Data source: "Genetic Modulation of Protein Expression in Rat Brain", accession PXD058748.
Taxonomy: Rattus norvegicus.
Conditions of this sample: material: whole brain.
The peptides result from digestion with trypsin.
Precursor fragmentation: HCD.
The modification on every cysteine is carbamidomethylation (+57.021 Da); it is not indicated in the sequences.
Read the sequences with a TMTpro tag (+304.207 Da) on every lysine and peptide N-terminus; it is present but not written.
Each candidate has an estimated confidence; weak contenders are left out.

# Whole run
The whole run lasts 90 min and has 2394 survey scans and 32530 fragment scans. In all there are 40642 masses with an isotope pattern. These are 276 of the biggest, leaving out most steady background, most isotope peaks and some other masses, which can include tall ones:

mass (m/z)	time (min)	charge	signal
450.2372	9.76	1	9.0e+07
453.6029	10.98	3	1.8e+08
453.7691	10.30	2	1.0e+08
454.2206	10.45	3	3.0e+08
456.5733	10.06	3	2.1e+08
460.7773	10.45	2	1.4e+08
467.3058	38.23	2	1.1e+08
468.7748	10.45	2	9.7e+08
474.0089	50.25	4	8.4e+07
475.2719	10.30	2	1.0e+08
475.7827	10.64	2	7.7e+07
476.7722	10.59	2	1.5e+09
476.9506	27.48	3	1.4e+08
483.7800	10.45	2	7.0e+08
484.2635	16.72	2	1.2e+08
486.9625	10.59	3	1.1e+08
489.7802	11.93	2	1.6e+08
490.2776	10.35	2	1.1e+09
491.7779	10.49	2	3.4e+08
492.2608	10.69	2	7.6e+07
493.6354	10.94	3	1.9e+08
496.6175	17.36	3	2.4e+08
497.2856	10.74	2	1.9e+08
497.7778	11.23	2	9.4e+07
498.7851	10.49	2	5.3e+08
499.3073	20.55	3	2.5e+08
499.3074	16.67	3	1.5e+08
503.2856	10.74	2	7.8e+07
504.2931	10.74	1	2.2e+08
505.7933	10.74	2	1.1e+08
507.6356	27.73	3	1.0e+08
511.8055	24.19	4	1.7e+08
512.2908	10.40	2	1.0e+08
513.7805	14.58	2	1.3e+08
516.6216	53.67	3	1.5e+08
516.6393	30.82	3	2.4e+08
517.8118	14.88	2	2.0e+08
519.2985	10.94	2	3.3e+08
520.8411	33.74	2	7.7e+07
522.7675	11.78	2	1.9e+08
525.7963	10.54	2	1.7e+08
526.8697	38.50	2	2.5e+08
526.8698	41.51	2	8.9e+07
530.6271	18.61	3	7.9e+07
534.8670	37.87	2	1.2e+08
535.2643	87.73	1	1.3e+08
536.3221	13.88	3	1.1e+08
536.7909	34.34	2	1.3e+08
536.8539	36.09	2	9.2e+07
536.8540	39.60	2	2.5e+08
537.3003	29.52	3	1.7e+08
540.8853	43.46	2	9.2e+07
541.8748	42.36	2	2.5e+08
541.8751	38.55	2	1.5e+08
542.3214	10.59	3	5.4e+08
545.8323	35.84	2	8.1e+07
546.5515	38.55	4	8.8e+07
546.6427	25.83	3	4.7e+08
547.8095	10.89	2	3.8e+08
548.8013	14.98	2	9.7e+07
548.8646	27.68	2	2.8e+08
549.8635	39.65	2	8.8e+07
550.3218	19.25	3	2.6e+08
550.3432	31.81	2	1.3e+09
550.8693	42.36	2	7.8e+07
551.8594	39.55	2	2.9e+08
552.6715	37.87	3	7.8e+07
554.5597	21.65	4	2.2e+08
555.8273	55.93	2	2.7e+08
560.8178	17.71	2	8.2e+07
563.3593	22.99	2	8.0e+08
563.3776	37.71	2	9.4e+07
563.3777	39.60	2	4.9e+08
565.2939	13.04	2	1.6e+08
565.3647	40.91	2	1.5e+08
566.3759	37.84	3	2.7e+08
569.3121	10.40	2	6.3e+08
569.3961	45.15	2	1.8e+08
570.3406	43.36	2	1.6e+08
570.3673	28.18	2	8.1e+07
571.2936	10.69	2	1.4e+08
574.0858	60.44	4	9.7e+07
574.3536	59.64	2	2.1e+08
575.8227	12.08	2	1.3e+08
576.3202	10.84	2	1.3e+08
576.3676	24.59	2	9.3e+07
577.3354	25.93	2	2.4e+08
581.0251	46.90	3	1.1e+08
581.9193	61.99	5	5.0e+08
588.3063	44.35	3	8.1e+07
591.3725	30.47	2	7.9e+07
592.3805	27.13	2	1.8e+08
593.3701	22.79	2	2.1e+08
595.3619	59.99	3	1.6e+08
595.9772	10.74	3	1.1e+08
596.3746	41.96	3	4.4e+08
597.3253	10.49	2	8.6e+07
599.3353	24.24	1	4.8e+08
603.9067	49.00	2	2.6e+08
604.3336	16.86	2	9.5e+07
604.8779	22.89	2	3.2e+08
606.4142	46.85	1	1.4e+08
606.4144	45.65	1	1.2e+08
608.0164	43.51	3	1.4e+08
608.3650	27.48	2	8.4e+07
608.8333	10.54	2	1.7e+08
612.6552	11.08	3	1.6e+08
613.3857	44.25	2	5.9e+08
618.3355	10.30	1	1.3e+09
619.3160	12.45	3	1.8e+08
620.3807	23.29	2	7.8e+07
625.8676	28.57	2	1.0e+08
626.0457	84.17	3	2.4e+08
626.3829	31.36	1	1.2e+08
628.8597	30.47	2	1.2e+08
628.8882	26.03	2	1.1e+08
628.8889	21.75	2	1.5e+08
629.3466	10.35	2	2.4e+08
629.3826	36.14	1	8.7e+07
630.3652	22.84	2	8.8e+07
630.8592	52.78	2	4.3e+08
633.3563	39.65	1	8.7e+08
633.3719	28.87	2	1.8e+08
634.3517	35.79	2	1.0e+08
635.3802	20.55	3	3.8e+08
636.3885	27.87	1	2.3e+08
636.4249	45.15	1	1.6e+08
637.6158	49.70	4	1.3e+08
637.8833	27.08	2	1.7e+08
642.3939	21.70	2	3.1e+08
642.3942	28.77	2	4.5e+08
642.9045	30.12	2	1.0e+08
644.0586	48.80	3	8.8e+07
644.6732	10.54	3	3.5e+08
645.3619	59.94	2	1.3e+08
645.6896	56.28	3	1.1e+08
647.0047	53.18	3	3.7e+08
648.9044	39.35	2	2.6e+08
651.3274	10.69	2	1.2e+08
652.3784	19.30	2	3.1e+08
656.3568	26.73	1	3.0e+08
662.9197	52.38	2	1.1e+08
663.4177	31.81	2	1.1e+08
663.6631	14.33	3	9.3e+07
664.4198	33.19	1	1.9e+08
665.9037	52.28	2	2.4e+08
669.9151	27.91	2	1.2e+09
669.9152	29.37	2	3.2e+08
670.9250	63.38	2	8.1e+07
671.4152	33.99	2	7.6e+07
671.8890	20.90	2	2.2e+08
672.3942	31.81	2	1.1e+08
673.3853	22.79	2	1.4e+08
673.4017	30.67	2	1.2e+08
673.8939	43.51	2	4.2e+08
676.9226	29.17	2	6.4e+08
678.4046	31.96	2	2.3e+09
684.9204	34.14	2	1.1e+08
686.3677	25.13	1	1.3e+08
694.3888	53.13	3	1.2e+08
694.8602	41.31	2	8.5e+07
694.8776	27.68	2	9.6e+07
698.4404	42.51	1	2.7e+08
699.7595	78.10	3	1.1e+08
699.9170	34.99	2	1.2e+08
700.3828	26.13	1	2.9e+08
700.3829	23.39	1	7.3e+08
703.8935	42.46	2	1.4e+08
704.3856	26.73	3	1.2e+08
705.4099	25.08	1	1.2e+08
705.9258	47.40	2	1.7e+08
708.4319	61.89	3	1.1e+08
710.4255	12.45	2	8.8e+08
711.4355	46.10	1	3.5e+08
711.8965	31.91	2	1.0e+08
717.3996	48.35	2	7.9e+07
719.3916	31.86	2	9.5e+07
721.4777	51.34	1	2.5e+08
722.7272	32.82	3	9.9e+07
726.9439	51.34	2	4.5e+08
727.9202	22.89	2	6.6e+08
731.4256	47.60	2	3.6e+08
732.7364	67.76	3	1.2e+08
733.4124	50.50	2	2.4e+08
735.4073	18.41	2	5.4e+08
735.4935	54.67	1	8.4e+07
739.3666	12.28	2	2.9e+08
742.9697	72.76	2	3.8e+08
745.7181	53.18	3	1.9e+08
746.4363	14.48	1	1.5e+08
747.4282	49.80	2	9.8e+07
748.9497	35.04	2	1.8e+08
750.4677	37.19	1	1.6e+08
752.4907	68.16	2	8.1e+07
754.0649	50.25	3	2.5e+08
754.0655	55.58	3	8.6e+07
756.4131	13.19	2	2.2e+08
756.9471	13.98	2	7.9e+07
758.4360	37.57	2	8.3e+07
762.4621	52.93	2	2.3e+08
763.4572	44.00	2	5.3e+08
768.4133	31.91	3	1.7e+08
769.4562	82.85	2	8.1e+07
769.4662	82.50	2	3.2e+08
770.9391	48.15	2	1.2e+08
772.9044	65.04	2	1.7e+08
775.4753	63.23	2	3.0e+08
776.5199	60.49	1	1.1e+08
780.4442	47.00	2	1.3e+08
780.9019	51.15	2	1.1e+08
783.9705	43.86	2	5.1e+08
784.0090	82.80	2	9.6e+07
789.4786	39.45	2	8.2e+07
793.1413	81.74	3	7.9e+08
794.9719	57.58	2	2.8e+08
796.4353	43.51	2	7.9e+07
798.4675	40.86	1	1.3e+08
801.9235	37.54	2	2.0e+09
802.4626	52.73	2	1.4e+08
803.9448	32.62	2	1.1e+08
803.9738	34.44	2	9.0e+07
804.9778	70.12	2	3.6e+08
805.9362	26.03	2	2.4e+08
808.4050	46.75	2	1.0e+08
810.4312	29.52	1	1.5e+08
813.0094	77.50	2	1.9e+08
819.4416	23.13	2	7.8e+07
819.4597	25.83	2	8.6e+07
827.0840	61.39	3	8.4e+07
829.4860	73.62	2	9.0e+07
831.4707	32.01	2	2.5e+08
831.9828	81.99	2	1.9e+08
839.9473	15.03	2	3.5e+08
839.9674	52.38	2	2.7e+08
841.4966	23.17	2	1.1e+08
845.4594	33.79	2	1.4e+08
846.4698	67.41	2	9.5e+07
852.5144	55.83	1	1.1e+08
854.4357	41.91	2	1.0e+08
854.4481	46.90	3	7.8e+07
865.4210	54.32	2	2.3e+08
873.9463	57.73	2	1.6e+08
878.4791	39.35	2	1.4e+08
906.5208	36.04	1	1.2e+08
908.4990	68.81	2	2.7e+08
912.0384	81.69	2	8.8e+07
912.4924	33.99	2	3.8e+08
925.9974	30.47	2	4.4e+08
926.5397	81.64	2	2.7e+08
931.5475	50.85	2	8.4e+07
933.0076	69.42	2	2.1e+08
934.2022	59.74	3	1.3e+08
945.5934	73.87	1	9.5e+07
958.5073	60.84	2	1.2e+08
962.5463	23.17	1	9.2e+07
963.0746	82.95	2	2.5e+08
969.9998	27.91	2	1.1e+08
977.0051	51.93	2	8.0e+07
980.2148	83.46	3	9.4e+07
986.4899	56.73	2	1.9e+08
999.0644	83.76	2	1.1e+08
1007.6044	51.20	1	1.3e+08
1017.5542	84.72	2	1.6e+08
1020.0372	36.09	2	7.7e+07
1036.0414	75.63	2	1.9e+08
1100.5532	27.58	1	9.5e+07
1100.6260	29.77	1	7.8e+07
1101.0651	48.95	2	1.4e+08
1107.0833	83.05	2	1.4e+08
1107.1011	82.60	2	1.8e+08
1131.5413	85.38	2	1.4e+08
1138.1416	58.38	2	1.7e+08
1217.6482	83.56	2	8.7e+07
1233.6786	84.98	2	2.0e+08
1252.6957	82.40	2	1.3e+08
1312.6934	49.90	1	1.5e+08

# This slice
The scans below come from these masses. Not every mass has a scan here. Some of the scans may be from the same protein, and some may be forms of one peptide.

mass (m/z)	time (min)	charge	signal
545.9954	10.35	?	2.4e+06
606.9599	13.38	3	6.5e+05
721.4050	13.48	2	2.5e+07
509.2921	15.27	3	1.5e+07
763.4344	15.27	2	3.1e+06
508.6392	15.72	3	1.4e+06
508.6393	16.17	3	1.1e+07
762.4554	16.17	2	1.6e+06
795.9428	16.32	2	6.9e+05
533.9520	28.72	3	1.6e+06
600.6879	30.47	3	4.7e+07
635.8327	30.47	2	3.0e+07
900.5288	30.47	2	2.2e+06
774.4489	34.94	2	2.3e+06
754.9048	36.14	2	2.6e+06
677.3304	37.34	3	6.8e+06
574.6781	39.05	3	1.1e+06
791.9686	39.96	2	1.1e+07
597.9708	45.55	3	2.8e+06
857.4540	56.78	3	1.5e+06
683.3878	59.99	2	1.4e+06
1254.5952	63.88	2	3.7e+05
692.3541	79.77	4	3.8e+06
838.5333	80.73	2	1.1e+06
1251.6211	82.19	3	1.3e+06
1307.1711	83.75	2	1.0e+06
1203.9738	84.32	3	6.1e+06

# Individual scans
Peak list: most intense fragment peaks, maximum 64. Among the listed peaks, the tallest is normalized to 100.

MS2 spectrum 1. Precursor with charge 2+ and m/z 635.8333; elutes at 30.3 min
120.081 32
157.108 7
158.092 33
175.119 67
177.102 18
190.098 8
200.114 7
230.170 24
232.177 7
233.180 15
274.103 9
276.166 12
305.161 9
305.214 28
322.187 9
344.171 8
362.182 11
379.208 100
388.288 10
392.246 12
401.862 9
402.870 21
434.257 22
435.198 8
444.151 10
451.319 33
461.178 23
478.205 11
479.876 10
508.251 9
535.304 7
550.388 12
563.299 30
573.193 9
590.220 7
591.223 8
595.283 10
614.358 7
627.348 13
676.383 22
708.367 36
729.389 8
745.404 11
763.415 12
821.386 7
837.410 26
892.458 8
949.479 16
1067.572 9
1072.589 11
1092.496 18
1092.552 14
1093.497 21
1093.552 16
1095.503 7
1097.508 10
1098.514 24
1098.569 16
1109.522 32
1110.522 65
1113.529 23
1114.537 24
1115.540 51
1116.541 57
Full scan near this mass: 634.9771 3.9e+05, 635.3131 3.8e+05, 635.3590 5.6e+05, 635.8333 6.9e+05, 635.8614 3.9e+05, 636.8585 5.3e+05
Proposed peptide: EELSEGFR
Chance of being right: 99%
Source protein: Trimeric intracellular cation channel type A (Tmem38a, A6ZIQ8)
Peaks accounted for: 120.081 [Imm-F]; 157.108 [y1-H2O]; 158.092 [y1-NH3]; 175.119 [y1]; 274.103 [SEG internal]; 305.161 [y2-NH3]; 305.214 [intact tag]; 322.187 [y2]; 362.182 [y3-NH3]; 379.208 [y3]; 434.257 [b1]; 508.251 [y4]; 535.304 [a2]; 563.299 [b2]; 595.283 [y5]; 676.383 [b3]; 708.367 [y6]; 745.404 [b4-H2O]; 763.415 [b4]; 837.410 [y7]; 892.458 [b5]; 949.479 [b6]

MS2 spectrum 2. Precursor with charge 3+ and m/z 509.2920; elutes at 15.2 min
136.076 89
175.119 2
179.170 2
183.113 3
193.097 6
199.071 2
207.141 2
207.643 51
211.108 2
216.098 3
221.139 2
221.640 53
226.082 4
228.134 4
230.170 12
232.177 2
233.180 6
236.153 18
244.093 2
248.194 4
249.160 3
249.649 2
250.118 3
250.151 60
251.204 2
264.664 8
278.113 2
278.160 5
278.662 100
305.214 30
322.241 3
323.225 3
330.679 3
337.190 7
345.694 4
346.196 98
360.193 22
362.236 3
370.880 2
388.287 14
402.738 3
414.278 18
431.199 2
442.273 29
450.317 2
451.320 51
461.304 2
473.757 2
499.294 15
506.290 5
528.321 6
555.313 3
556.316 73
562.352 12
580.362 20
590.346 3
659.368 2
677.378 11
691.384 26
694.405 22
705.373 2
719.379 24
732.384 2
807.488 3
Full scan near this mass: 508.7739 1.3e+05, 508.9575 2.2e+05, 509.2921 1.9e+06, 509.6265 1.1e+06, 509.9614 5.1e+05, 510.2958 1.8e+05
Proposed peptide: HGGYLNEK
Chance of being right: 99%
Source protein: SPARC-like protein 1 (Sparcl1, P24054)
Peaks accounted for: 136.076 [Imm-Y]; 216.098 [NE-CO internal]; 221.640 [b1²⁺]; 226.082 [NE-H2O internal]; 228.134 [LN internal]; 244.093 [NE internal]; 250.151 [b2²⁺]; 278.113 [GGY internal]; 278.662 [b3²⁺]; 305.214 [intact tag]; 360.193 [b4²⁺]; 414.278 [a1]; 442.273 [b1]; 451.320 [y1]; 473.757 [b6²⁺]; 499.294 [b2]; 528.321 [a3]; 556.316 [b3]; 562.352 [y2-H2O]; 580.362 [y2]; 677.378 [y3-NH3]; 691.384 [a4]; 694.405 [y3]; 719.379 [b4]; 807.488 [y4]

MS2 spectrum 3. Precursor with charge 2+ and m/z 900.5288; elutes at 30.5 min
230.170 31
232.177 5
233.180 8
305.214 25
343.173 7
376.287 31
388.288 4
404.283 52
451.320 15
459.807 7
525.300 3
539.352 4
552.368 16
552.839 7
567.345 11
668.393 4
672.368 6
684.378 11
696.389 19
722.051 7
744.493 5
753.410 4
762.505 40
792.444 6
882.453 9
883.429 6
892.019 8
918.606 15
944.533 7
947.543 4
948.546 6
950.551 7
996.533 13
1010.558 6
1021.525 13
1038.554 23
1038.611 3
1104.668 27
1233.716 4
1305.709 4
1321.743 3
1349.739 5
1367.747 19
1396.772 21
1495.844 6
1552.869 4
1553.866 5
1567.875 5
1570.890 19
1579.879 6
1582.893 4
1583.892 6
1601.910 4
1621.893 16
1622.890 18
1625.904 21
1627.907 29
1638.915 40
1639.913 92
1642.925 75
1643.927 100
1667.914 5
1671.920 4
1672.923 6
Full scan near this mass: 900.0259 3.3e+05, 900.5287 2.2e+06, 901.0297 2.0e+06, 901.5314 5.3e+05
Proposed peptide: VYEGERPLTK
Chance of being right: 99%
Source protein: Endoplasmic reticulum chaperone BiP (Hspa5, P06761)
Peaks accounted for: 305.214 [intact tag]; 343.173 [GER internal]; 376.287 [a1]; 404.283 [b1]; 451.320 [y1]; 459.807 [y5²⁺]; 539.352 [a2]; 552.368 [y2]; 552.839 [y7²⁺]; 567.345 [b2]; 668.393 [a3]; 696.389 [b3]; 744.493 [y4-H2O]; 753.410 [b4]; 762.505 [y4]; 882.453 [b5]; 892.019 [prec-NH3²⁺]; 918.606 [y5]; 1010.558 [a6]; 1021.525 [b6-NH3]; 1038.554 [b6]; 1104.668 [y7]; 1233.716 [y8]; 1321.743 [a9]; 1349.739 [b9]; 1396.772 [y9]

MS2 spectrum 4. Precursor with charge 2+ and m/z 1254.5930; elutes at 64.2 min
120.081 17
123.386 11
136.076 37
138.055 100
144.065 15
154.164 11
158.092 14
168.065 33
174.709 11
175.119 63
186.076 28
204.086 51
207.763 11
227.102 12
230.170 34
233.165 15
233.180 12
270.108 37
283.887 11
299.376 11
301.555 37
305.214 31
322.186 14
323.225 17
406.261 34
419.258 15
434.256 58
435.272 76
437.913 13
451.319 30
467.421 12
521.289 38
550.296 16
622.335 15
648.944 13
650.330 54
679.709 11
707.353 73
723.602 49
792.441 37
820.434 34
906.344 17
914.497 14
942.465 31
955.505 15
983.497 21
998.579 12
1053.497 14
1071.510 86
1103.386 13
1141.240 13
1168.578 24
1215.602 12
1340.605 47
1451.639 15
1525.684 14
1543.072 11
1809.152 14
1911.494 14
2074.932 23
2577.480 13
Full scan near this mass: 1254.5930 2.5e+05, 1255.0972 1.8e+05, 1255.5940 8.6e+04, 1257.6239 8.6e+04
Proposed peptide: ESEGLYGQPGDETYQDIFR
Chance of being right: 99%
Source protein: Arf-GAP with coiled-coil, ANK repeat and PH domain-containing protein 2 (Acap2, Q5FVC7)
Peaks accounted for: 120.081 [Imm-F]; 136.076 [Imm-Y]; 158.092 [y1-NH3]; 175.119 [y1]; 270.108 [PGD internal]; 305.214 [intact tag]; 322.186 [y2]; 406.261 [a1]; 434.256 [b1]; 435.272 [y3]; 521.289 [b2]; 550.296 [y4]; 622.335 [a3]; 650.330 [b3]; 707.353 [b4]; 792.441 [a5]; 820.434 [b5]; 942.465 [y7]; 955.505 [a6]; 983.497 [b6]; 1053.497 [y8-H2O]; 1071.510 [y8]; 1168.578 [b8]; 1340.605 [y11]; 1451.639 [y12-NH3]; 1525.684 [y13]; 2074.932 [y18]

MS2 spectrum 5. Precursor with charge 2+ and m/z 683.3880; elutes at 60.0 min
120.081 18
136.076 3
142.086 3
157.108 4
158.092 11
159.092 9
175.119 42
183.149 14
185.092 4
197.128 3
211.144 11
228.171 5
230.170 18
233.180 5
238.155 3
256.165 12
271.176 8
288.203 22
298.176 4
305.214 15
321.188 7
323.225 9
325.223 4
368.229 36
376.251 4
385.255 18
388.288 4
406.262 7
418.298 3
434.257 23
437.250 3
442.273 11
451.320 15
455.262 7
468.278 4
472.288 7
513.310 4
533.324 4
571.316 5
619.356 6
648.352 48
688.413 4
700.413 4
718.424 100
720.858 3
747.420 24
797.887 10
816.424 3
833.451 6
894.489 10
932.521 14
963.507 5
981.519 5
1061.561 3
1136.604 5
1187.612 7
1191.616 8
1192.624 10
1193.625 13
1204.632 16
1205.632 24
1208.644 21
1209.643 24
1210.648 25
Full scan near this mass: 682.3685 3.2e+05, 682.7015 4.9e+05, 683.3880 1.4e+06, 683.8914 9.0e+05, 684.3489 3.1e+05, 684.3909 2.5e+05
Proposed peptide: EVDVFSPLR
Chance of being right: 99%
Source protein: Metal transporter (Cnnm3, D4ACK7)
Peaks accounted for: 120.081 [Imm-F]; 157.108 [y1-H2O]; 158.092 [y1-NH3]; 175.119 [y1]; 183.149 [PL-CO internal]; 185.092 [SP internal]; 211.144 [PL internal]; 271.176 [y2-NH3]; 288.203 [y2]; 298.176 [SPL internal]; 305.214 [intact tag]; 368.229 [y3-NH3]; 385.255 [y3]; 406.262 [a1]; 434.257 [b1]; 455.262 [y4-NH3]; 472.288 [y4]; 533.324 [b2]; 619.356 [y5]; 648.352 [b3]; 700.413 [y6-H2O]; 718.424 [y6]; 747.420 [b4]; 816.424 [y7-NH3]; 833.451 [y7]; 894.489 [b5]; 932.521 [y8]; 963.507 [b6-H2O]; 981.519 [b6]

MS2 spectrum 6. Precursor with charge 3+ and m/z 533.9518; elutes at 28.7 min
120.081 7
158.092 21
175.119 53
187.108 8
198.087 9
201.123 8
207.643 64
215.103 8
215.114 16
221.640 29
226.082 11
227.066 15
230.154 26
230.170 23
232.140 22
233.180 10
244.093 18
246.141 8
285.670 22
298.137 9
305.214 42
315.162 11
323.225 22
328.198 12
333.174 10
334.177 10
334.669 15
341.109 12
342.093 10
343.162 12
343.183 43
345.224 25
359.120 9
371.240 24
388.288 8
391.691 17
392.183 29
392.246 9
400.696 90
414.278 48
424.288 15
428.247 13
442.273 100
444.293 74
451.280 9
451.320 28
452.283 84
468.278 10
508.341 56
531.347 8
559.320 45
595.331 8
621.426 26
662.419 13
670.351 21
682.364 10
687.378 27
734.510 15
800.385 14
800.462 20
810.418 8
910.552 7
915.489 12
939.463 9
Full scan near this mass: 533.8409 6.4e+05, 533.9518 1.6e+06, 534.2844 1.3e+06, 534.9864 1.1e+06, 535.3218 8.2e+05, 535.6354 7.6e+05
Proposed peptide: HQDDLQDVIGR
Chance of being right: 99%
Source protein: Deoxyribonuclease TATDN1 (Tatdn1, A0A8I6AHP3)
Peaks accounted for: 158.092 [y1-NH3]; 175.119 [y1]; 187.108 [DV-CO internal]; 215.103 [DV internal]; 215.114 [y2-NH3]; 221.640 [b1²⁺]; 232.140 [y2]; 244.093 [QD internal]; 285.670 [b2²⁺]; 305.214 [intact tag]; 328.198 [y3-NH3]; 334.177 [b3-H2O²⁺]; 334.669 [b3-NH3²⁺]; 343.162 [QDV internal]; 343.183 [b3²⁺]; 345.224 [y3]; 359.120 [QDD internal]; 391.691 [b4-H2O²⁺]; 392.183 [b4-NH3²⁺]; 400.696 [b4²⁺]; 414.278 [a1]; 442.273 [b1]; 444.293 [y4]; 559.320 [y5]; 670.351 [y6-NH3]; 687.378 [y6]; 800.385 [b4]; 800.462 [y7]; 915.489 [y8]

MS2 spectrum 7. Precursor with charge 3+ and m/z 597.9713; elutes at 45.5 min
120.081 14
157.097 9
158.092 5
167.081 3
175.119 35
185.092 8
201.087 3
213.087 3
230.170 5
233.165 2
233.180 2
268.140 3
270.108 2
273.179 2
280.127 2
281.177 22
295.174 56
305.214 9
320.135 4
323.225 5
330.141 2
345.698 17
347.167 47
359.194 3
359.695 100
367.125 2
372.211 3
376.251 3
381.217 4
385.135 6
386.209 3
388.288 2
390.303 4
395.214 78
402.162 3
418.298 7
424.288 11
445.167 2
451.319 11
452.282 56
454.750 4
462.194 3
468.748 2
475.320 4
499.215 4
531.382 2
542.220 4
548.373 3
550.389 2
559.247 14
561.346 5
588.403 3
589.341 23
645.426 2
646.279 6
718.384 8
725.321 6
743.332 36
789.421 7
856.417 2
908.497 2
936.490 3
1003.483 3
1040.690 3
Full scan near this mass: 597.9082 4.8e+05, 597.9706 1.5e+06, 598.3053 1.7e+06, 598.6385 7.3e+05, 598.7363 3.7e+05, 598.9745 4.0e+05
Proposed peptide: FHEAFIPSPDGDR
Chance of being right: 99%
Source protein: DIS3-like exonuclease 2 (Dis3l2, A0A0G2K6W6)
Peaks accounted for: 120.081 [Imm-F]; 157.097 [PS-CO internal]; 158.092 [y1-NH3]; 167.081 [PS-H2O internal]; 175.119 [y1]; 185.092 [PS internal]; 201.087 [EA internal]; 213.087 [PD internal]; 270.108 [PDG internal]; 280.127 [y5²⁺]; 295.174 [b2²⁺]; 305.214 [intact tag]; 330.141 [y3-NH3]; 347.167 [y3]; 359.695 [b3²⁺]; 385.135 [PDGD internal]; 386.209 [b4-H2O²⁺]; 395.214 [b4²⁺]; 424.288 [a1]; 445.167 [y4-NH3]; 452.282 [b1]; 462.194 [y4]; 468.748 [b5²⁺]; 542.220 [y5-NH3]; 559.247 [y5]; 561.346 [a2]; 589.341 [b2]; 646.279 [y6]; 718.384 [b3]; 725.321 [y7-H2O]; 743.332 [y7]; 789.421 [b4]; 856.417 [y8]; 908.497 [a5]; 936.490 [b5]; 1003.483 [y9]

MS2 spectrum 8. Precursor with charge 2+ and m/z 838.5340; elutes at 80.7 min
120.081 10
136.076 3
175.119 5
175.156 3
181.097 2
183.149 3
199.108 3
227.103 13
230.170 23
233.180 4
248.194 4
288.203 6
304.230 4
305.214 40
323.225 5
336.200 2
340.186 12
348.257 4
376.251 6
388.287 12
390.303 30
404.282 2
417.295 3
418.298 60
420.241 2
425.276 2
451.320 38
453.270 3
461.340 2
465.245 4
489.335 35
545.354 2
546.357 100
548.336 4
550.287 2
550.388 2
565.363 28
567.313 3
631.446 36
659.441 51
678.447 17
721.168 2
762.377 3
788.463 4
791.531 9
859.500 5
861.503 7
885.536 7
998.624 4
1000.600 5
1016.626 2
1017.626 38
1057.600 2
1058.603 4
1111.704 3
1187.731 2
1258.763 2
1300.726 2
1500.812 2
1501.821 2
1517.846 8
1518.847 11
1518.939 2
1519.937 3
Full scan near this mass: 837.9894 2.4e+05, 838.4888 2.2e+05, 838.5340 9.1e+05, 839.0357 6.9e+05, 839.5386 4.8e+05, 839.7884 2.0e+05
Proposed peptide: LAGIPELLNK
Chance of being right: 99%
Source protein: Ankyrin repeat domain 13 family, member D (Predicted) (Ankrd13d, A6HYX0)
Peaks accounted for: 199.108 [PE-CO internal]; 227.103 [PE internal]; 305.214 [intact tag]; 340.186 [IPE internal]; 390.303 [a1]; 418.298 [b1]; 451.320 [y1]; 453.270 [IPEL internal]; 461.340 [a2]; 489.335 [b2]; 546.357 [b3]; 548.336 [y2-NH3]; 565.363 [y2]; 567.313 [PELLN internal]; 631.446 [a4]; 659.441 [b4]; 678.447 [y3]; 791.531 [y4]; 885.536 [b6]; 998.624 [b7]; 1000.600 [y6-NH3]; 1017.626 [y6]; 1111.704 [b8]; 1187.731 [y8]; 1258.763 [y9]

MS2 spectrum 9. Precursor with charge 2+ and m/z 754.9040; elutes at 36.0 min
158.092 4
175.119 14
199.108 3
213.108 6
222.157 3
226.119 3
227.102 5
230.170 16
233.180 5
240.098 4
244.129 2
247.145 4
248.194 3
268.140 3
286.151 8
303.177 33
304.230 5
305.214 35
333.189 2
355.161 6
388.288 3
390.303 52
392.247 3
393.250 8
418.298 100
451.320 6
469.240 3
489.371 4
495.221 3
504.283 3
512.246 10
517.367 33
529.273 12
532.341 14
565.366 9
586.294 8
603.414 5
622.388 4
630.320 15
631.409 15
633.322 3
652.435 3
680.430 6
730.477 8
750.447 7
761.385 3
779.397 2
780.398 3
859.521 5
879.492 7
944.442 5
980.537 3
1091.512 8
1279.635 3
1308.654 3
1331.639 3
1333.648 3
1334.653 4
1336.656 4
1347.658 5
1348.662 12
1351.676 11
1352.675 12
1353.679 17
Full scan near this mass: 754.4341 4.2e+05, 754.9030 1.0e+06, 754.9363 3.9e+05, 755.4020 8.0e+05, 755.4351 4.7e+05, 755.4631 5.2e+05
Proposed peptide: LFGQETPEQR
Chance of being right: 99%
Source protein: Sorting nexin-4 (Snx4, A0A8I6AAD8)
Peaks accounted for: 158.092 [y1-NH3]; 175.119 [y1]; 199.108 [TP internal]; 227.102 [PE internal]; 286.151 [y2-NH3]; 303.177 [y2]; 305.214 [intact tag]; 355.161 [PEQ internal]; 390.303 [a1]; 418.298 [b1]; 512.246 [y4-NH3]; 529.273 [y4]; 565.366 [b2]; 622.388 [b3]; 630.320 [y5]; 750.447 [b4]; 879.492 [b5]; 944.442 [y8]; 980.537 [b6]; 1091.512 [y9]

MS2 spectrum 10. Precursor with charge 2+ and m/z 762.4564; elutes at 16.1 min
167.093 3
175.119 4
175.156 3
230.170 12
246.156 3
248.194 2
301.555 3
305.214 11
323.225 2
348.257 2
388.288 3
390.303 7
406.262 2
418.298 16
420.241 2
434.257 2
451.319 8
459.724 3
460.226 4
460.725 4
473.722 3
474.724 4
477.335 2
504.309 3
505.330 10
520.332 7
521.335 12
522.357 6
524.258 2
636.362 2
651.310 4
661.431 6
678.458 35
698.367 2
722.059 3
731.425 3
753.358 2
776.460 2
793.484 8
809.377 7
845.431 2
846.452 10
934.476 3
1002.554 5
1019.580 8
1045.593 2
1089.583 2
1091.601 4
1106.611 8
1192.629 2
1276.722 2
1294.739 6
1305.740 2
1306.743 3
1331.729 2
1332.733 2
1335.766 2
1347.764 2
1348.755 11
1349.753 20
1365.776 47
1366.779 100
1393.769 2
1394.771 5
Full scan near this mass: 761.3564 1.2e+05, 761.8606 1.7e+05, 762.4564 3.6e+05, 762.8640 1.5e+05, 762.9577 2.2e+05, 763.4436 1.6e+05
Proposed peptide: LSPEDRAK
Chance of being right: 99%
Source protein: Ubiquitin carboxyl-terminal hydrolase isozyme L1 (Uchl1, Q00981)
Peaks accounted for: 305.214 [intact tag]; 390.303 [a1]; 418.298 [b1]; 451.319 [y1]; 477.335 [a2]; 505.330 [b2]; 522.357 [y2]; 661.431 [y3-NH3]; 678.458 [y3]; 731.425 [b4]; 776.460 [y4-NH3]; 793.484 [y4]; 846.452 [b5]; 1002.554 [b6]; 1019.580 [y6]; 1089.583 [y7-NH3]; 1106.611 [y7]

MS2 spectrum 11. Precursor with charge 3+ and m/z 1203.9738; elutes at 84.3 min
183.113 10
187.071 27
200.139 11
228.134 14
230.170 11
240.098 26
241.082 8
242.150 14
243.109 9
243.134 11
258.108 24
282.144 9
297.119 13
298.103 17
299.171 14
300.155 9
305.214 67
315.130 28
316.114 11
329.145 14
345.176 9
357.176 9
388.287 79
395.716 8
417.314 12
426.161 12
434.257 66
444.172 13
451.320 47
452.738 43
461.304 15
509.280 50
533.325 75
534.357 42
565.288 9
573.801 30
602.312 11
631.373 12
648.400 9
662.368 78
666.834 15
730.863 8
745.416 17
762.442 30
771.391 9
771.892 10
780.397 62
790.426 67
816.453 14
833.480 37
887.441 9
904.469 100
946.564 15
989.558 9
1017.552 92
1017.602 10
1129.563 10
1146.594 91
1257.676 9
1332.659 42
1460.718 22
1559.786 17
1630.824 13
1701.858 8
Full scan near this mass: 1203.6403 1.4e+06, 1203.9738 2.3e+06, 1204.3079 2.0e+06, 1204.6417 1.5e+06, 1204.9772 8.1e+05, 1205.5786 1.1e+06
Proposed peptide: EVEQNLEGEQVAALSSGLIQEALANNM[+15.9949]K
Chance of being right: 90%
Source protein: Microtubule-actin cross-linking factor 1 (Macf1, D3ZHV2)
Peaks accounted for: 187.071 [EG internal]; 200.139 [NL-CO internal]; 228.134 [NL internal]; 240.098 [EQ-H2O internal]; 242.150 [IQ internal]; 243.109 [QN internal]; 243.134 [LE internal]; 258.108 [EQ internal]; 282.144 [LEG-H2O internal]; 297.119 [GEQ-H2O internal]; 298.103 [EGE-H2O internal]; 299.171 [QVA internal]; 300.155 [LEG internal]; 305.214 [intact tag]; 315.130 [GEQ internal]; 316.114 [EGE internal]; 329.145 [QEA internal]; 345.176 [LSSG internal]; 357.176 [VEQ internal]; 434.257 [b1]; 444.172 [EGEQ internal]; 451.320 [y1]; 533.325 [b2]; 534.357 [y2-CH4SO]; 648.400 [y3-CH4SO]; 662.368 [b3]; 762.442 [y4-CH4SO]; 790.426 [b4]; 833.480 [y5-CH4SO]; 887.441 [b5-NH3]; 904.469 [b5]; 946.564 [y6-CH4SO]; 989.558 [a6]; 1017.552 [b6]; 1017.602 [y7-CH4SO]; 1129.563 [b7-NH3]; 1146.594 [b7]; 1332.659 [b9]; 1460.718 [b10]; 1559.786 [b11]; 1630.824 [b12]; 1701.858 [b13]

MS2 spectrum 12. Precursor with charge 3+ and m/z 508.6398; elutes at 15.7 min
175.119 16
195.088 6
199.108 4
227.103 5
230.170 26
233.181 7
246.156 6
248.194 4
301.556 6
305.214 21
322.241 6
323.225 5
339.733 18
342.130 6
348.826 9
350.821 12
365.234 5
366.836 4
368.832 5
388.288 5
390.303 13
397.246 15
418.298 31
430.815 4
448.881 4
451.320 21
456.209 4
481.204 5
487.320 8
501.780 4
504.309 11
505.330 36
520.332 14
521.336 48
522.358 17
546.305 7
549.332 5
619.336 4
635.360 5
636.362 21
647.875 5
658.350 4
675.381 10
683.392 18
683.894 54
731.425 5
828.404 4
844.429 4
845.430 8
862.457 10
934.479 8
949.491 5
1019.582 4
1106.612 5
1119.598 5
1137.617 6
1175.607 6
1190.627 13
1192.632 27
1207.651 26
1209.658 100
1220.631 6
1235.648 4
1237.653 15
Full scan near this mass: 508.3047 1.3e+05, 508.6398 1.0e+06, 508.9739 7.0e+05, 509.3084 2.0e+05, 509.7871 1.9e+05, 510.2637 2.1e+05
The same neutral mass as scan 10, in a different charge state and at about the same time. Recurring here: scan 10's b1, b2, b4, y1, y2, y6 and y7.
Proposed peptide: LSPEDRAK
Chance of being right: 99%
Source protein: Ubiquitin carboxyl-terminal hydrolase isozyme L1 (Uchl1, Q00981)
Peaks accounted for: 305.214 [intact tag]; 339.733 [y3²⁺]; 342.130 [PED internal]; 390.303 [a1]; 397.246 [y4²⁺]; 418.298 [b1]; 451.320 [y1]; 487.320 [b2-H2O]; 501.780 [b6²⁺]; 505.330 [b2]; 522.358 [y2]; 731.425 [b4]; 1019.582 [y6]; 1106.612 [y7]

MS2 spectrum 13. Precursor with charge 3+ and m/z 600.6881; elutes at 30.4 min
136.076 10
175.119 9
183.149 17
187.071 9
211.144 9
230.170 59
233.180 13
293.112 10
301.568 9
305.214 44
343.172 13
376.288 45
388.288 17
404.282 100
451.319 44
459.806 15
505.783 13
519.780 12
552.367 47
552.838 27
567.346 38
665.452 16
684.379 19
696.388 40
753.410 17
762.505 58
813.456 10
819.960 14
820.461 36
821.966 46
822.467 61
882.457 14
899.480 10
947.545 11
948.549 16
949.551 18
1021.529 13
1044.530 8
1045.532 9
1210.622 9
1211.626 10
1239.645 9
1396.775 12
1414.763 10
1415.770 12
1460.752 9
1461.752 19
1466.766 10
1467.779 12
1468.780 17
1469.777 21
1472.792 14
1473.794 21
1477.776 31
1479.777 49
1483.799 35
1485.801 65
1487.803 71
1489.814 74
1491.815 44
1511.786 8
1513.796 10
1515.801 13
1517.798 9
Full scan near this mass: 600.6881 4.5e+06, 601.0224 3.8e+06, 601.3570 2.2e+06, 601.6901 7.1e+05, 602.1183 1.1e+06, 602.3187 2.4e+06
The same neutral mass as scan 3, at another charge and at about the same time. Shared peaks include that scan's b4, b5, y1, y2, y4, y5²⁺, y7²⁺ and y9.
Proposed peptide: VYEGERPLTK
Chance of being right: 99%
Source protein: Endoplasmic reticulum chaperone BiP (Hspa5, P06761)
Peaks accounted for: 136.076 [Imm-Y]; 305.214 [intact tag]; 343.172 [GER internal]; 376.288 [a1]; 404.282 [b1]; 451.319 [y1]; 459.806 [y5²⁺]; 519.780 [b6²⁺]; 552.367 [y2]; 552.838 [y7²⁺]; 567.346 [b2]; 665.452 [y3]; 696.388 [b3]; 753.410 [b4]; 762.505 [y4]; 882.457 [b5]; 1021.529 [b6-NH3]; 1396.775 [y9]

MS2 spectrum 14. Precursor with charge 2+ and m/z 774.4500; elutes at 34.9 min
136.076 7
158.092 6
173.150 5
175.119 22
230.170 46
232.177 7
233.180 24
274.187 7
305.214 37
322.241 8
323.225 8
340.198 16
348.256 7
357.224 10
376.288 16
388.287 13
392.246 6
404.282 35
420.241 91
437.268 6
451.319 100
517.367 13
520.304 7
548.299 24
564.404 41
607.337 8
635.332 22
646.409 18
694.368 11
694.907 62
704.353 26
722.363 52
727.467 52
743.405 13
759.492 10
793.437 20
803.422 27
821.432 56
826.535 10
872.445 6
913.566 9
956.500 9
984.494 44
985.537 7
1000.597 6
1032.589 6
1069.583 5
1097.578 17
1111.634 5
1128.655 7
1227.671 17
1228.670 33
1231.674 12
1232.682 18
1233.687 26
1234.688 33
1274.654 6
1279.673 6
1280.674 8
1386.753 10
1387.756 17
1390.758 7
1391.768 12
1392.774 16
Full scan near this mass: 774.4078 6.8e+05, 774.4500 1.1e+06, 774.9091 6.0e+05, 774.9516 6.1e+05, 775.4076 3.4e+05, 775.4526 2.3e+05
Proposed peptide: DQSSVYLK
Chance of being right: 99%
Source protein: Huntingtin (Htt, P51111)
Peaks accounted for: 136.076 [Imm-Y]; 305.214 [intact tag]; 392.246 [a1]; 420.241 [b1]; 451.319 [y1]; 520.304 [a2]; 548.299 [b2]; 564.404 [y2]; 607.337 [a3]; 635.332 [b3]; 694.368 [a4]; 704.353 [b4-H2O]; 722.363 [b4]; 727.467 [y3]; 793.437 [a5]; 803.422 [b5-H2O]; 821.432 [b5]; 826.535 [y4]; 913.566 [y5]; 956.500 [a6]; 984.494 [b6]; 1000.597 [y6]; 1069.583 [a7]; 1097.578 [b7]; 1111.634 [y7-NH3]; 1128.655 [y7]

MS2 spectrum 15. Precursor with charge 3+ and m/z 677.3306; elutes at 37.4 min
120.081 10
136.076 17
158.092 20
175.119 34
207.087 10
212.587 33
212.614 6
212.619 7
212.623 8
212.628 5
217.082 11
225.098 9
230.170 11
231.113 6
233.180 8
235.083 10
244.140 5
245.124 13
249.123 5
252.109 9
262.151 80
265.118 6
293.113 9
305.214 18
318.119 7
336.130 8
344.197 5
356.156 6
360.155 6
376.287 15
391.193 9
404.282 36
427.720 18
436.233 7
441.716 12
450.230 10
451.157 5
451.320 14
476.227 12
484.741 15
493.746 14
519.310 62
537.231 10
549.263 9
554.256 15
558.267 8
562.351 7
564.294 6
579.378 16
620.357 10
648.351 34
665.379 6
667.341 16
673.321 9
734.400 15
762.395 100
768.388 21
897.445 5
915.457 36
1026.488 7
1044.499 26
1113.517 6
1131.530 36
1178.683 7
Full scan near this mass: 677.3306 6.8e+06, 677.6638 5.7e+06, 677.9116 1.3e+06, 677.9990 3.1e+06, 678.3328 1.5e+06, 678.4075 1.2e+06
Proposed peptide: VDENHSEFTLYESR
Chance of being right: 99%
Source protein: AT-rich interaction domain 1A (Arid1a, D4A3E3)
Peaks accounted for: 120.081 [Imm-F]; 136.076 [Imm-Y]; 158.092 [y1-NH3]; 175.119 [y1]; 207.087 [HS-H2O internal]; 217.082 [SE internal]; 225.098 [HS internal]; 231.113 [FT-H2O internal]; 244.140 [y2-H2O]; 245.124 [y2-NH3]; 249.123 [FT internal]; 252.109 [NH internal]; 262.151 [y2]; 265.118 [YE-CO internal]; 293.113 [YE internal]; 305.214 [intact tag]; 376.287 [a1]; 391.193 [y3]; 404.282 [b1]; 441.716 [b5-NH3²⁺]; 450.230 [b5²⁺]; 484.741 [b6-H2O²⁺]; 493.746 [b6²⁺]; 519.310 [b2]; 537.231 [y4-NH3]; 549.263 [b7-H2O²⁺]; 554.256 [y4]; 558.267 [b7²⁺]; 620.357 [a3]; 648.351 [b3]; 667.341 [y5]; 673.321 [b9-H2O²⁺]; 734.400 [a4]; 762.395 [b4]; 768.388 [y6]; 897.445 [y7-H2O]; 915.457 [y7]; 1026.488 [y8-H2O]; 1044.499 [y8]; 1113.517 [y9-H2O]; 1131.530 [y9]

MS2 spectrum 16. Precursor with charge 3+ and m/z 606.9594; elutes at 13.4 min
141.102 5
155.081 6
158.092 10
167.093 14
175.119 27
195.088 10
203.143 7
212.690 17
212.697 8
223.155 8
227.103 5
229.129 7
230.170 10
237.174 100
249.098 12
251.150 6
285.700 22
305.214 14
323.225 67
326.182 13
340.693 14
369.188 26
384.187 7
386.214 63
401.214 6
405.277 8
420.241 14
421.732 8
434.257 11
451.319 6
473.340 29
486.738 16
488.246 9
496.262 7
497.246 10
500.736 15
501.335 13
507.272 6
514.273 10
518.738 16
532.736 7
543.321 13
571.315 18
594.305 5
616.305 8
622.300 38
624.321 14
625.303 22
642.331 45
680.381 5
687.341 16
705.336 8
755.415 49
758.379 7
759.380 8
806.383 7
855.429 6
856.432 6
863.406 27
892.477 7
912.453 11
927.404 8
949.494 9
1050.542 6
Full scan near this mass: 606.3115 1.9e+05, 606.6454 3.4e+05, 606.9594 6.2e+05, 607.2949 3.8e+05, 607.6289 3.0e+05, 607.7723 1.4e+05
Proposed peptide: DSDM[+15.9949]TGHIQQPGGR
Chance of being right: 99%
Source protein: Solute carrier family 7 (Cationic amino acid transporter, y+ system), member 10, isoform CRA_a (Slc7a10, A6JAA4)
Peaks accounted for: 158.092 [y1-NH3]; 175.119 [y1]; 305.214 [intact tag]; 369.188 [y4-NH3]; 386.214 [y4]; 420.241 [b1]; 497.246 [y5-NH3]; 507.272 [b2]; 514.273 [y5]; 532.736 [b7²⁺]; 594.305 [a3]; 622.300 [b3]; 625.303 [y6-NH3]; 642.331 [y6]; 705.336 [b4-CH4SO]; 755.415 [y7]; 806.383 [b5-CH4SO]; 863.406 [b6-CH4SO]; 892.477 [y8]; 927.404 [b6]; 949.494 [y9]; 1050.542 [y10]

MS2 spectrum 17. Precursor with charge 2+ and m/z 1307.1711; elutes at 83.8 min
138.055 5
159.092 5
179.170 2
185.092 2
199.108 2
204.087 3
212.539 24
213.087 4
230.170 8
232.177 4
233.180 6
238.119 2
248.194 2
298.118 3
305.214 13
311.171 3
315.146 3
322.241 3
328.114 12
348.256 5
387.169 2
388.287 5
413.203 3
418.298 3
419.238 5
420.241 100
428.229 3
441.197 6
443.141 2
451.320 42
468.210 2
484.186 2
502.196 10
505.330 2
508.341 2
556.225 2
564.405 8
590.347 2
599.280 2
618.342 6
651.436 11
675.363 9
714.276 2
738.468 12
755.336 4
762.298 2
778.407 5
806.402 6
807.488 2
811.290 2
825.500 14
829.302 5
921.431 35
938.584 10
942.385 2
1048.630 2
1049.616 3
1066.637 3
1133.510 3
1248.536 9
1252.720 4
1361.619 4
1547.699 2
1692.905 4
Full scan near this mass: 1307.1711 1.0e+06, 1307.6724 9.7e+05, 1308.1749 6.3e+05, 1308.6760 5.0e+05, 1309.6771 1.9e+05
Proposed peptide: DPTGMDPDDIWQLSSSLK
Chance of being right: 99%
Source protein: Signal peptidase complex subunit 2 (Spcs2, D3ZD11)
Peaks accounted for: 159.092 [Imm-W]; 185.092 [DP-CO internal]; 199.108 [PT internal]; 213.087 [DP internal]; 305.214 [intact tag]; 315.146 [WQ internal]; 328.114 [DPD internal]; 387.169 [PTGM internal]; 420.241 [b1]; 428.229 [IWQ internal]; 441.197 [PDDI internal]; 443.141 [DPDD internal]; 451.320 [y1]; 502.196 [PTGMD internal]; 564.405 [y2]; 590.347 [a3]; 618.342 [b3]; 651.436 [y3]; 675.363 [b4]; 738.468 [y4]; 755.336 [PDDIWQ internal]; 778.407 [a5]; 806.402 [b5]; 807.488 [y5-H2O]; 825.500 [y5]; 921.431 [b6]; 938.584 [y6]; 1048.630 [y7-H2O]; 1049.616 [y7-NH3]; 1066.637 [y7]; 1133.510 [b8]; 1248.536 [b9]; 1252.720 [y8]; 1361.619 [b10]; 1547.699 [b11]; 1692.905 [y12]

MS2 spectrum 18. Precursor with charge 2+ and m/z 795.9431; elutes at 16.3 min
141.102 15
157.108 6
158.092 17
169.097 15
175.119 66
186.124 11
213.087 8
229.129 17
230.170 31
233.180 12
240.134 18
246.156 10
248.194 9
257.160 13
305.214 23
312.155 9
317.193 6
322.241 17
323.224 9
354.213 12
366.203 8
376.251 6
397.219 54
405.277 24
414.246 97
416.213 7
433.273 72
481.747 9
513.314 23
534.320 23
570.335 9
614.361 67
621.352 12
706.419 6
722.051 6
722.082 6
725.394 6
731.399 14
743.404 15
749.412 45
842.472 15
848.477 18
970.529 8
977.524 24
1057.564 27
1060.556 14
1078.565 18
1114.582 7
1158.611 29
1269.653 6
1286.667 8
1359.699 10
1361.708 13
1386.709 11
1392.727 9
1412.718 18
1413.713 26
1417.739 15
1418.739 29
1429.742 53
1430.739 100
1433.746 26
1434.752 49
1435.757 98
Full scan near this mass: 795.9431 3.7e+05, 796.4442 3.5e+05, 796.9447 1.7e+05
Proposed peptide: QTSQVETVPAAR
Chance of being right: 99%
Source protein: Unc-80 homolog, NALCN channel complex subunit (Unc80, D3ZXX3)
Peaks accounted for: 141.102 [PA-CO internal]; 157.108 [y1-H2O]; 158.092 [y1-NH3]; 169.097 [PA internal]; 175.119 [y1]; 229.129 [y2-NH3]; 240.134 [PAA internal]; 246.156 [y2]; 305.214 [intact tag]; 317.193 [y3]; 397.219 [y4-NH3]; 405.277 [a1]; 414.246 [y4]; 416.213 [TSQV internal]; 433.273 [b1]; 513.314 [y5]; 534.320 [b2]; 614.361 [y6]; 621.352 [b3]; 725.394 [y7-H2O]; 731.399 [b4-H2O]; 743.404 [y7]; 749.412 [b4]; 842.472 [y8]; 848.477 [b5]; 970.529 [y9]; 977.524 [b6]; 1057.564 [y10]; 1060.556 [b7-H2O]; 1078.565 [b7]; 1158.611 [y11]

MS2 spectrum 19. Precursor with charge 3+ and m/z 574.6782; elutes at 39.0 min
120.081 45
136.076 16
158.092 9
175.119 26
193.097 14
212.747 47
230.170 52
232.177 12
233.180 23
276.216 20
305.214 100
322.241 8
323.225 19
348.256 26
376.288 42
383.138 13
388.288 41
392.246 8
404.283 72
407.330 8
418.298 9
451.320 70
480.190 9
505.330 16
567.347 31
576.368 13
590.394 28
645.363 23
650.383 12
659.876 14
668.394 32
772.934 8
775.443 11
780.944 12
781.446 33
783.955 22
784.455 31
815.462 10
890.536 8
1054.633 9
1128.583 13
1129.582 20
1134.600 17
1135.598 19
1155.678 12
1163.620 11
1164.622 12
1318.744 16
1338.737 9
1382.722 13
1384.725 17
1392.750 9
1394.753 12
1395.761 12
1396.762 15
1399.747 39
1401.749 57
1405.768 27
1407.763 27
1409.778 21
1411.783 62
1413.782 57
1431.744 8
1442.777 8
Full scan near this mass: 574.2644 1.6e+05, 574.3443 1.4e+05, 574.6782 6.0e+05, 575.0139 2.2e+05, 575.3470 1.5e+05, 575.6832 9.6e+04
Proposed peptide: VYTFNSVRK
Chance of being right: 99%
Source protein: Plasma membrane calcium-transporting ATPase 2 (Atp2b2, P11506) (or a close relative)
Peaks accounted for: 120.081 [Imm-F]; 136.076 [Imm-Y]; 305.214 [intact tag]; 376.288 [a1]; 404.283 [b1]; 451.320 [y1]; 567.347 [b2]; 590.394 [y2-NH3]; 650.383 [b3-H2O]; 659.876 [y8²⁺]; 668.394 [b3]; 815.462 [b4]; 890.536 [y5-NH3]; 1054.633 [y6]; 1155.678 [y7]; 1318.744 [y8]

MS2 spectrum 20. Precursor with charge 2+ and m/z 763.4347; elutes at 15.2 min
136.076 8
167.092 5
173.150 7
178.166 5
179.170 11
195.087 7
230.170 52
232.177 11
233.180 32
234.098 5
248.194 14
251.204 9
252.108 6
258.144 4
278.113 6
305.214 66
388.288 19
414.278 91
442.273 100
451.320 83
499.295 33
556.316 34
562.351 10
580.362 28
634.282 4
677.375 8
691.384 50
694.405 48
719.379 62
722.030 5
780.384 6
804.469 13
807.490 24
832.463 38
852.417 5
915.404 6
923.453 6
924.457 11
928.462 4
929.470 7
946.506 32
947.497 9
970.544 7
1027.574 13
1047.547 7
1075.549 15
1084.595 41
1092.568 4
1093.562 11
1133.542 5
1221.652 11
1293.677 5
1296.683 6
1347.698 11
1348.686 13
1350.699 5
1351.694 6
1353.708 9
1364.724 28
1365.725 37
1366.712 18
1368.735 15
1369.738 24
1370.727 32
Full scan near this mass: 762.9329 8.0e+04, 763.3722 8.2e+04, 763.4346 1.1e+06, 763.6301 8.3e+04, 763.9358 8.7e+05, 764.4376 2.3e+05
Same neutral mass as scan 2, at another charge and at about the same time. The peaks in common include that scan's b1, b2, b3, b4, y1, y2, y3 and y4.
Proposed peptide: HGGYLNEK
Chance of being right: 99%
Source protein: SPARC-like protein 1 (Sparcl1, P24054)
Peaks accounted for: 136.076 [Imm-Y]; 278.113 [GGY internal]; 305.214 [intact tag]; 414.278 [a1]; 442.273 [b1]; 451.320 [y1]; 499.295 [b2]; 556.316 [b3]; 562.351 [y2-H2O]; 580.362 [y2]; 677.375 [y3-NH3]; 691.384 [a4]; 694.405 [y3]; 719.379 [b4]; 804.469 [a5]; 807.490 [y4]; 832.463 [b5]; 946.506 [b6]; 970.544 [y5]; 1027.574 [y6]; 1047.547 [a7]; 1075.549 [b7]; 1084.595 [y7]

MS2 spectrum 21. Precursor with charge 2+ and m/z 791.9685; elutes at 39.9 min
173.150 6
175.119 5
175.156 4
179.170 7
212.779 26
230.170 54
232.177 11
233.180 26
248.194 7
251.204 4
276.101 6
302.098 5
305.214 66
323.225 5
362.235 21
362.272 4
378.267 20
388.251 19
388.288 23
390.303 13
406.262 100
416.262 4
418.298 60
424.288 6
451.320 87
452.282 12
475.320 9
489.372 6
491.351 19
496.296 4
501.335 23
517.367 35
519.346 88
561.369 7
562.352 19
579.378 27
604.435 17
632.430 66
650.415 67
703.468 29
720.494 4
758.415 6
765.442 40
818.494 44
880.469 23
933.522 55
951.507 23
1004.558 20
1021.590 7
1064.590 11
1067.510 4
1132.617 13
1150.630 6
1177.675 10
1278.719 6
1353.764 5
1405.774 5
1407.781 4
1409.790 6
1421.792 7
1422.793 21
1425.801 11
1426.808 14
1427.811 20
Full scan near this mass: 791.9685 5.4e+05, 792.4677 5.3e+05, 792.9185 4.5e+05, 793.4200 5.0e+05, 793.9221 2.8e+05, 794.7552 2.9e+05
Proposed peptide: TLLADDAQK
Chance of being right: 99%
Source protein: Microtubule-actin cross-linking factor 1 (Macf1, D3ZHV2)
Peaks accounted for: 302.098 [ADD internal]; 305.214 [intact tag]; 378.267 [a1]; 406.262 [b1]; 451.320 [y1]; 491.351 [a2]; 501.335 [b2-H2O]; 519.346 [b2]; 561.369 [y2-H2O]; 562.352 [y2-NH3]; 579.378 [y2]; 604.435 [a3]; 632.430 [b3]; 650.415 [y3]; 703.468 [b4]; 765.442 [y4]; 818.494 [b5]; 880.469 [y5]; 933.522 [b6]; 951.507 [y6]; 1004.558 [b7]; 1064.590 [y7]; 1132.617 [b8]; 1177.675 [y8]

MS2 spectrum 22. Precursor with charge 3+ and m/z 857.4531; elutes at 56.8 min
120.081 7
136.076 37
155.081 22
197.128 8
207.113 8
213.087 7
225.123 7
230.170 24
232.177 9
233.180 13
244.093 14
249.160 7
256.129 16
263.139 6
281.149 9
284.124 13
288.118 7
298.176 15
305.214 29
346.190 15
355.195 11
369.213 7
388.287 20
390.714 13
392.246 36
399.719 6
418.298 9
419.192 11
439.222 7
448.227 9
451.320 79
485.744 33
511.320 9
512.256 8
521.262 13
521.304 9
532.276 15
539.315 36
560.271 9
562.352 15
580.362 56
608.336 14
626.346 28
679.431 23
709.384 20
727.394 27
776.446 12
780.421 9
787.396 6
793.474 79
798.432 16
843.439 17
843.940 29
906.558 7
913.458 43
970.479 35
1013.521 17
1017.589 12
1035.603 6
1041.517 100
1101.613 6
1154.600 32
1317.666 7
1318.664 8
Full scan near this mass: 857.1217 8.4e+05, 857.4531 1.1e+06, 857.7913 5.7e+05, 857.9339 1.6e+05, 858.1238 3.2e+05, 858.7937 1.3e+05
Proposed peptide: SFSTADGAIYAM[+15.9949]EINVEK
Chance of being right: 90%
Source protein: Paralemmin A kinase anchor protein (Pakap, A0A8I6A5A3)
Peaks accounted for: 120.081 [Imm-F]; 136.076 [Imm-Y]; 244.093 [ADG internal]; 288.118 [TAD internal]; 305.214 [intact tag]; 392.246 [b1]; 451.320 [y1]; 511.320 [a2]; 521.304 [b2-H2O]; 539.315 [b2]; 562.352 [y2-H2O]; 580.362 [y2]; 608.336 [b3-H2O]; 626.346 [b3]; 679.431 [y3]; 709.384 [b4-H2O]; 727.394 [b4]; 776.446 [y4-NH3]; 780.421 [b5-H2O]; 793.474 [y4]; 798.432 [b5]; 906.558 [y5]; 913.458 [b6]; 970.479 [b7]; 1013.521 [a8]; 1017.589 [y6-H2O]; 1035.603 [y6]; 1041.517 [b8]; 1154.600 [b9]; 1317.666 [b10]; 1318.664 [b10+i]

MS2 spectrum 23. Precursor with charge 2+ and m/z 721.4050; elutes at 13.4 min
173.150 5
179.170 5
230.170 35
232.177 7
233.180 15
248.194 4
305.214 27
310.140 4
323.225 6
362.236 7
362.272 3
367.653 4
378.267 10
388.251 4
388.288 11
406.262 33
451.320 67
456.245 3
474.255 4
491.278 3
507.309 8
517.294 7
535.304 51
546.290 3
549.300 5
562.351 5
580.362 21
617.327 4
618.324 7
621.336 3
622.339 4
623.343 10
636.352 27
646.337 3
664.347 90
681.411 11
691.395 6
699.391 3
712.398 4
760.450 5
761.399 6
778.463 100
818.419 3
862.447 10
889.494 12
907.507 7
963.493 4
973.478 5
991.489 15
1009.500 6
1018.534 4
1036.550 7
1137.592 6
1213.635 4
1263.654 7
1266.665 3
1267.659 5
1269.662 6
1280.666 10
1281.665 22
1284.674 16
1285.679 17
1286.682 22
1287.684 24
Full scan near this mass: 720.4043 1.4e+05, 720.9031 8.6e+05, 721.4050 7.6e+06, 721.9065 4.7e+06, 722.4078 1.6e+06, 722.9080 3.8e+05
Proposed peptide: TEEPTEK
Chance of being right: 99%
Source protein: Unconventional myosin-Va (Myo5a, Q9QYF3)
Peaks accounted for: 305.214 [intact tag]; 378.267 [a1]; 406.262 [b1]; 451.320 [y1]; 507.309 [a2]; 517.294 [b2-H2O]; 535.304 [b2]; 562.351 [y2-H2O]; 580.362 [y2]; 636.352 [a3]; 646.337 [b3-H2O]; 664.347 [b3]; 681.411 [y3]; 712.398 [prec-H2O²⁺]; 760.450 [y4-H2O]; 761.399 [b4]; 778.463 [y4]; 862.447 [b5]; 889.494 [y5-H2O]; 907.507 [y5]; 963.493 [a6]; 973.478 [b6-H2O]; 991.489 [b6]; 1018.534 [y6-H2O]; 1036.550 [y6]

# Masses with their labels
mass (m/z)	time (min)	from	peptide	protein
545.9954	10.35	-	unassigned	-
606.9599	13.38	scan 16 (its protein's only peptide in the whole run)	DSDM[+15.9949]TGHIQQPGGR	Slc7a10 (rests on one peptide)
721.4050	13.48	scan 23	TEEPTEK	Myo5a
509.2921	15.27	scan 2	HGGYLNEK	Sparcl1
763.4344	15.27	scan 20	HGGYLNEK	Sparcl1
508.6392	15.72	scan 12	LSPEDRAK	Uchl1
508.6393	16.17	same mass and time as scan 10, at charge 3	LSPEDRAK	Uchl1
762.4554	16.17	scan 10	LSPEDRAK	Uchl1
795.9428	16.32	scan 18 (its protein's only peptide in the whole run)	QTSQVETVPAAR	Unc80 (rests on one peptide)
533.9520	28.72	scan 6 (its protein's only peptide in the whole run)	HQDDLQDVIGR	Tatdn1 (rests on one peptide)
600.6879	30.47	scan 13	VYEGERPLTK	Hspa5
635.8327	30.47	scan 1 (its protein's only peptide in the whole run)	EELSEGFR	Tmem38a (rests on one peptide)
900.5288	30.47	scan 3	VYEGERPLTK	Hspa5
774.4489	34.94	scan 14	DQSSVYLK	Htt
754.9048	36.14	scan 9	LFGQETPEQR	Snx4
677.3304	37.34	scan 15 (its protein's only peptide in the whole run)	VDENHSEFTLYESR	Arid1a (rests on one peptide)
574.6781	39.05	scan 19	VYTFNSVRK	Atp2b2 (or a close relative)
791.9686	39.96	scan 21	TLLADDAQK	Macf1
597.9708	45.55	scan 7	FHEAFIPSPDGDR	Dis3l2
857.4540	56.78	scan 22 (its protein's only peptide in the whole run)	SFSTADGAIYAM[+15.9949]EINVEK	Pakap (rests on one peptide)
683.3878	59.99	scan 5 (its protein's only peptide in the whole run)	EVDVFSPLR	Cnnm3 (rests on one peptide)
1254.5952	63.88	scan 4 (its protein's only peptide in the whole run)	ESEGLYGQPGDETYQDIFR	Acap2 (rests on one peptide)
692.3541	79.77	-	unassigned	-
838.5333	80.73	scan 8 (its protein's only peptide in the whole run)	LAGIPELLNK	Ankrd13d (rests on one peptide)
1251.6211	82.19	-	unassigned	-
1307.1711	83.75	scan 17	DPTGMDPDDIWQLSSSLK	Spcs2
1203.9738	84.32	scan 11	EVEQNLEGEQVAALSSGLIQEALANNM[+15.9949]K	Macf1

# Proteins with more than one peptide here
- Scans 11 and 21: 2 peptides of Microtubule-actin cross-linking factor 1 (Macf1, D3ZHV2). These scans cover residues 2063-2090 and 4664-4672 of its 5430 residues.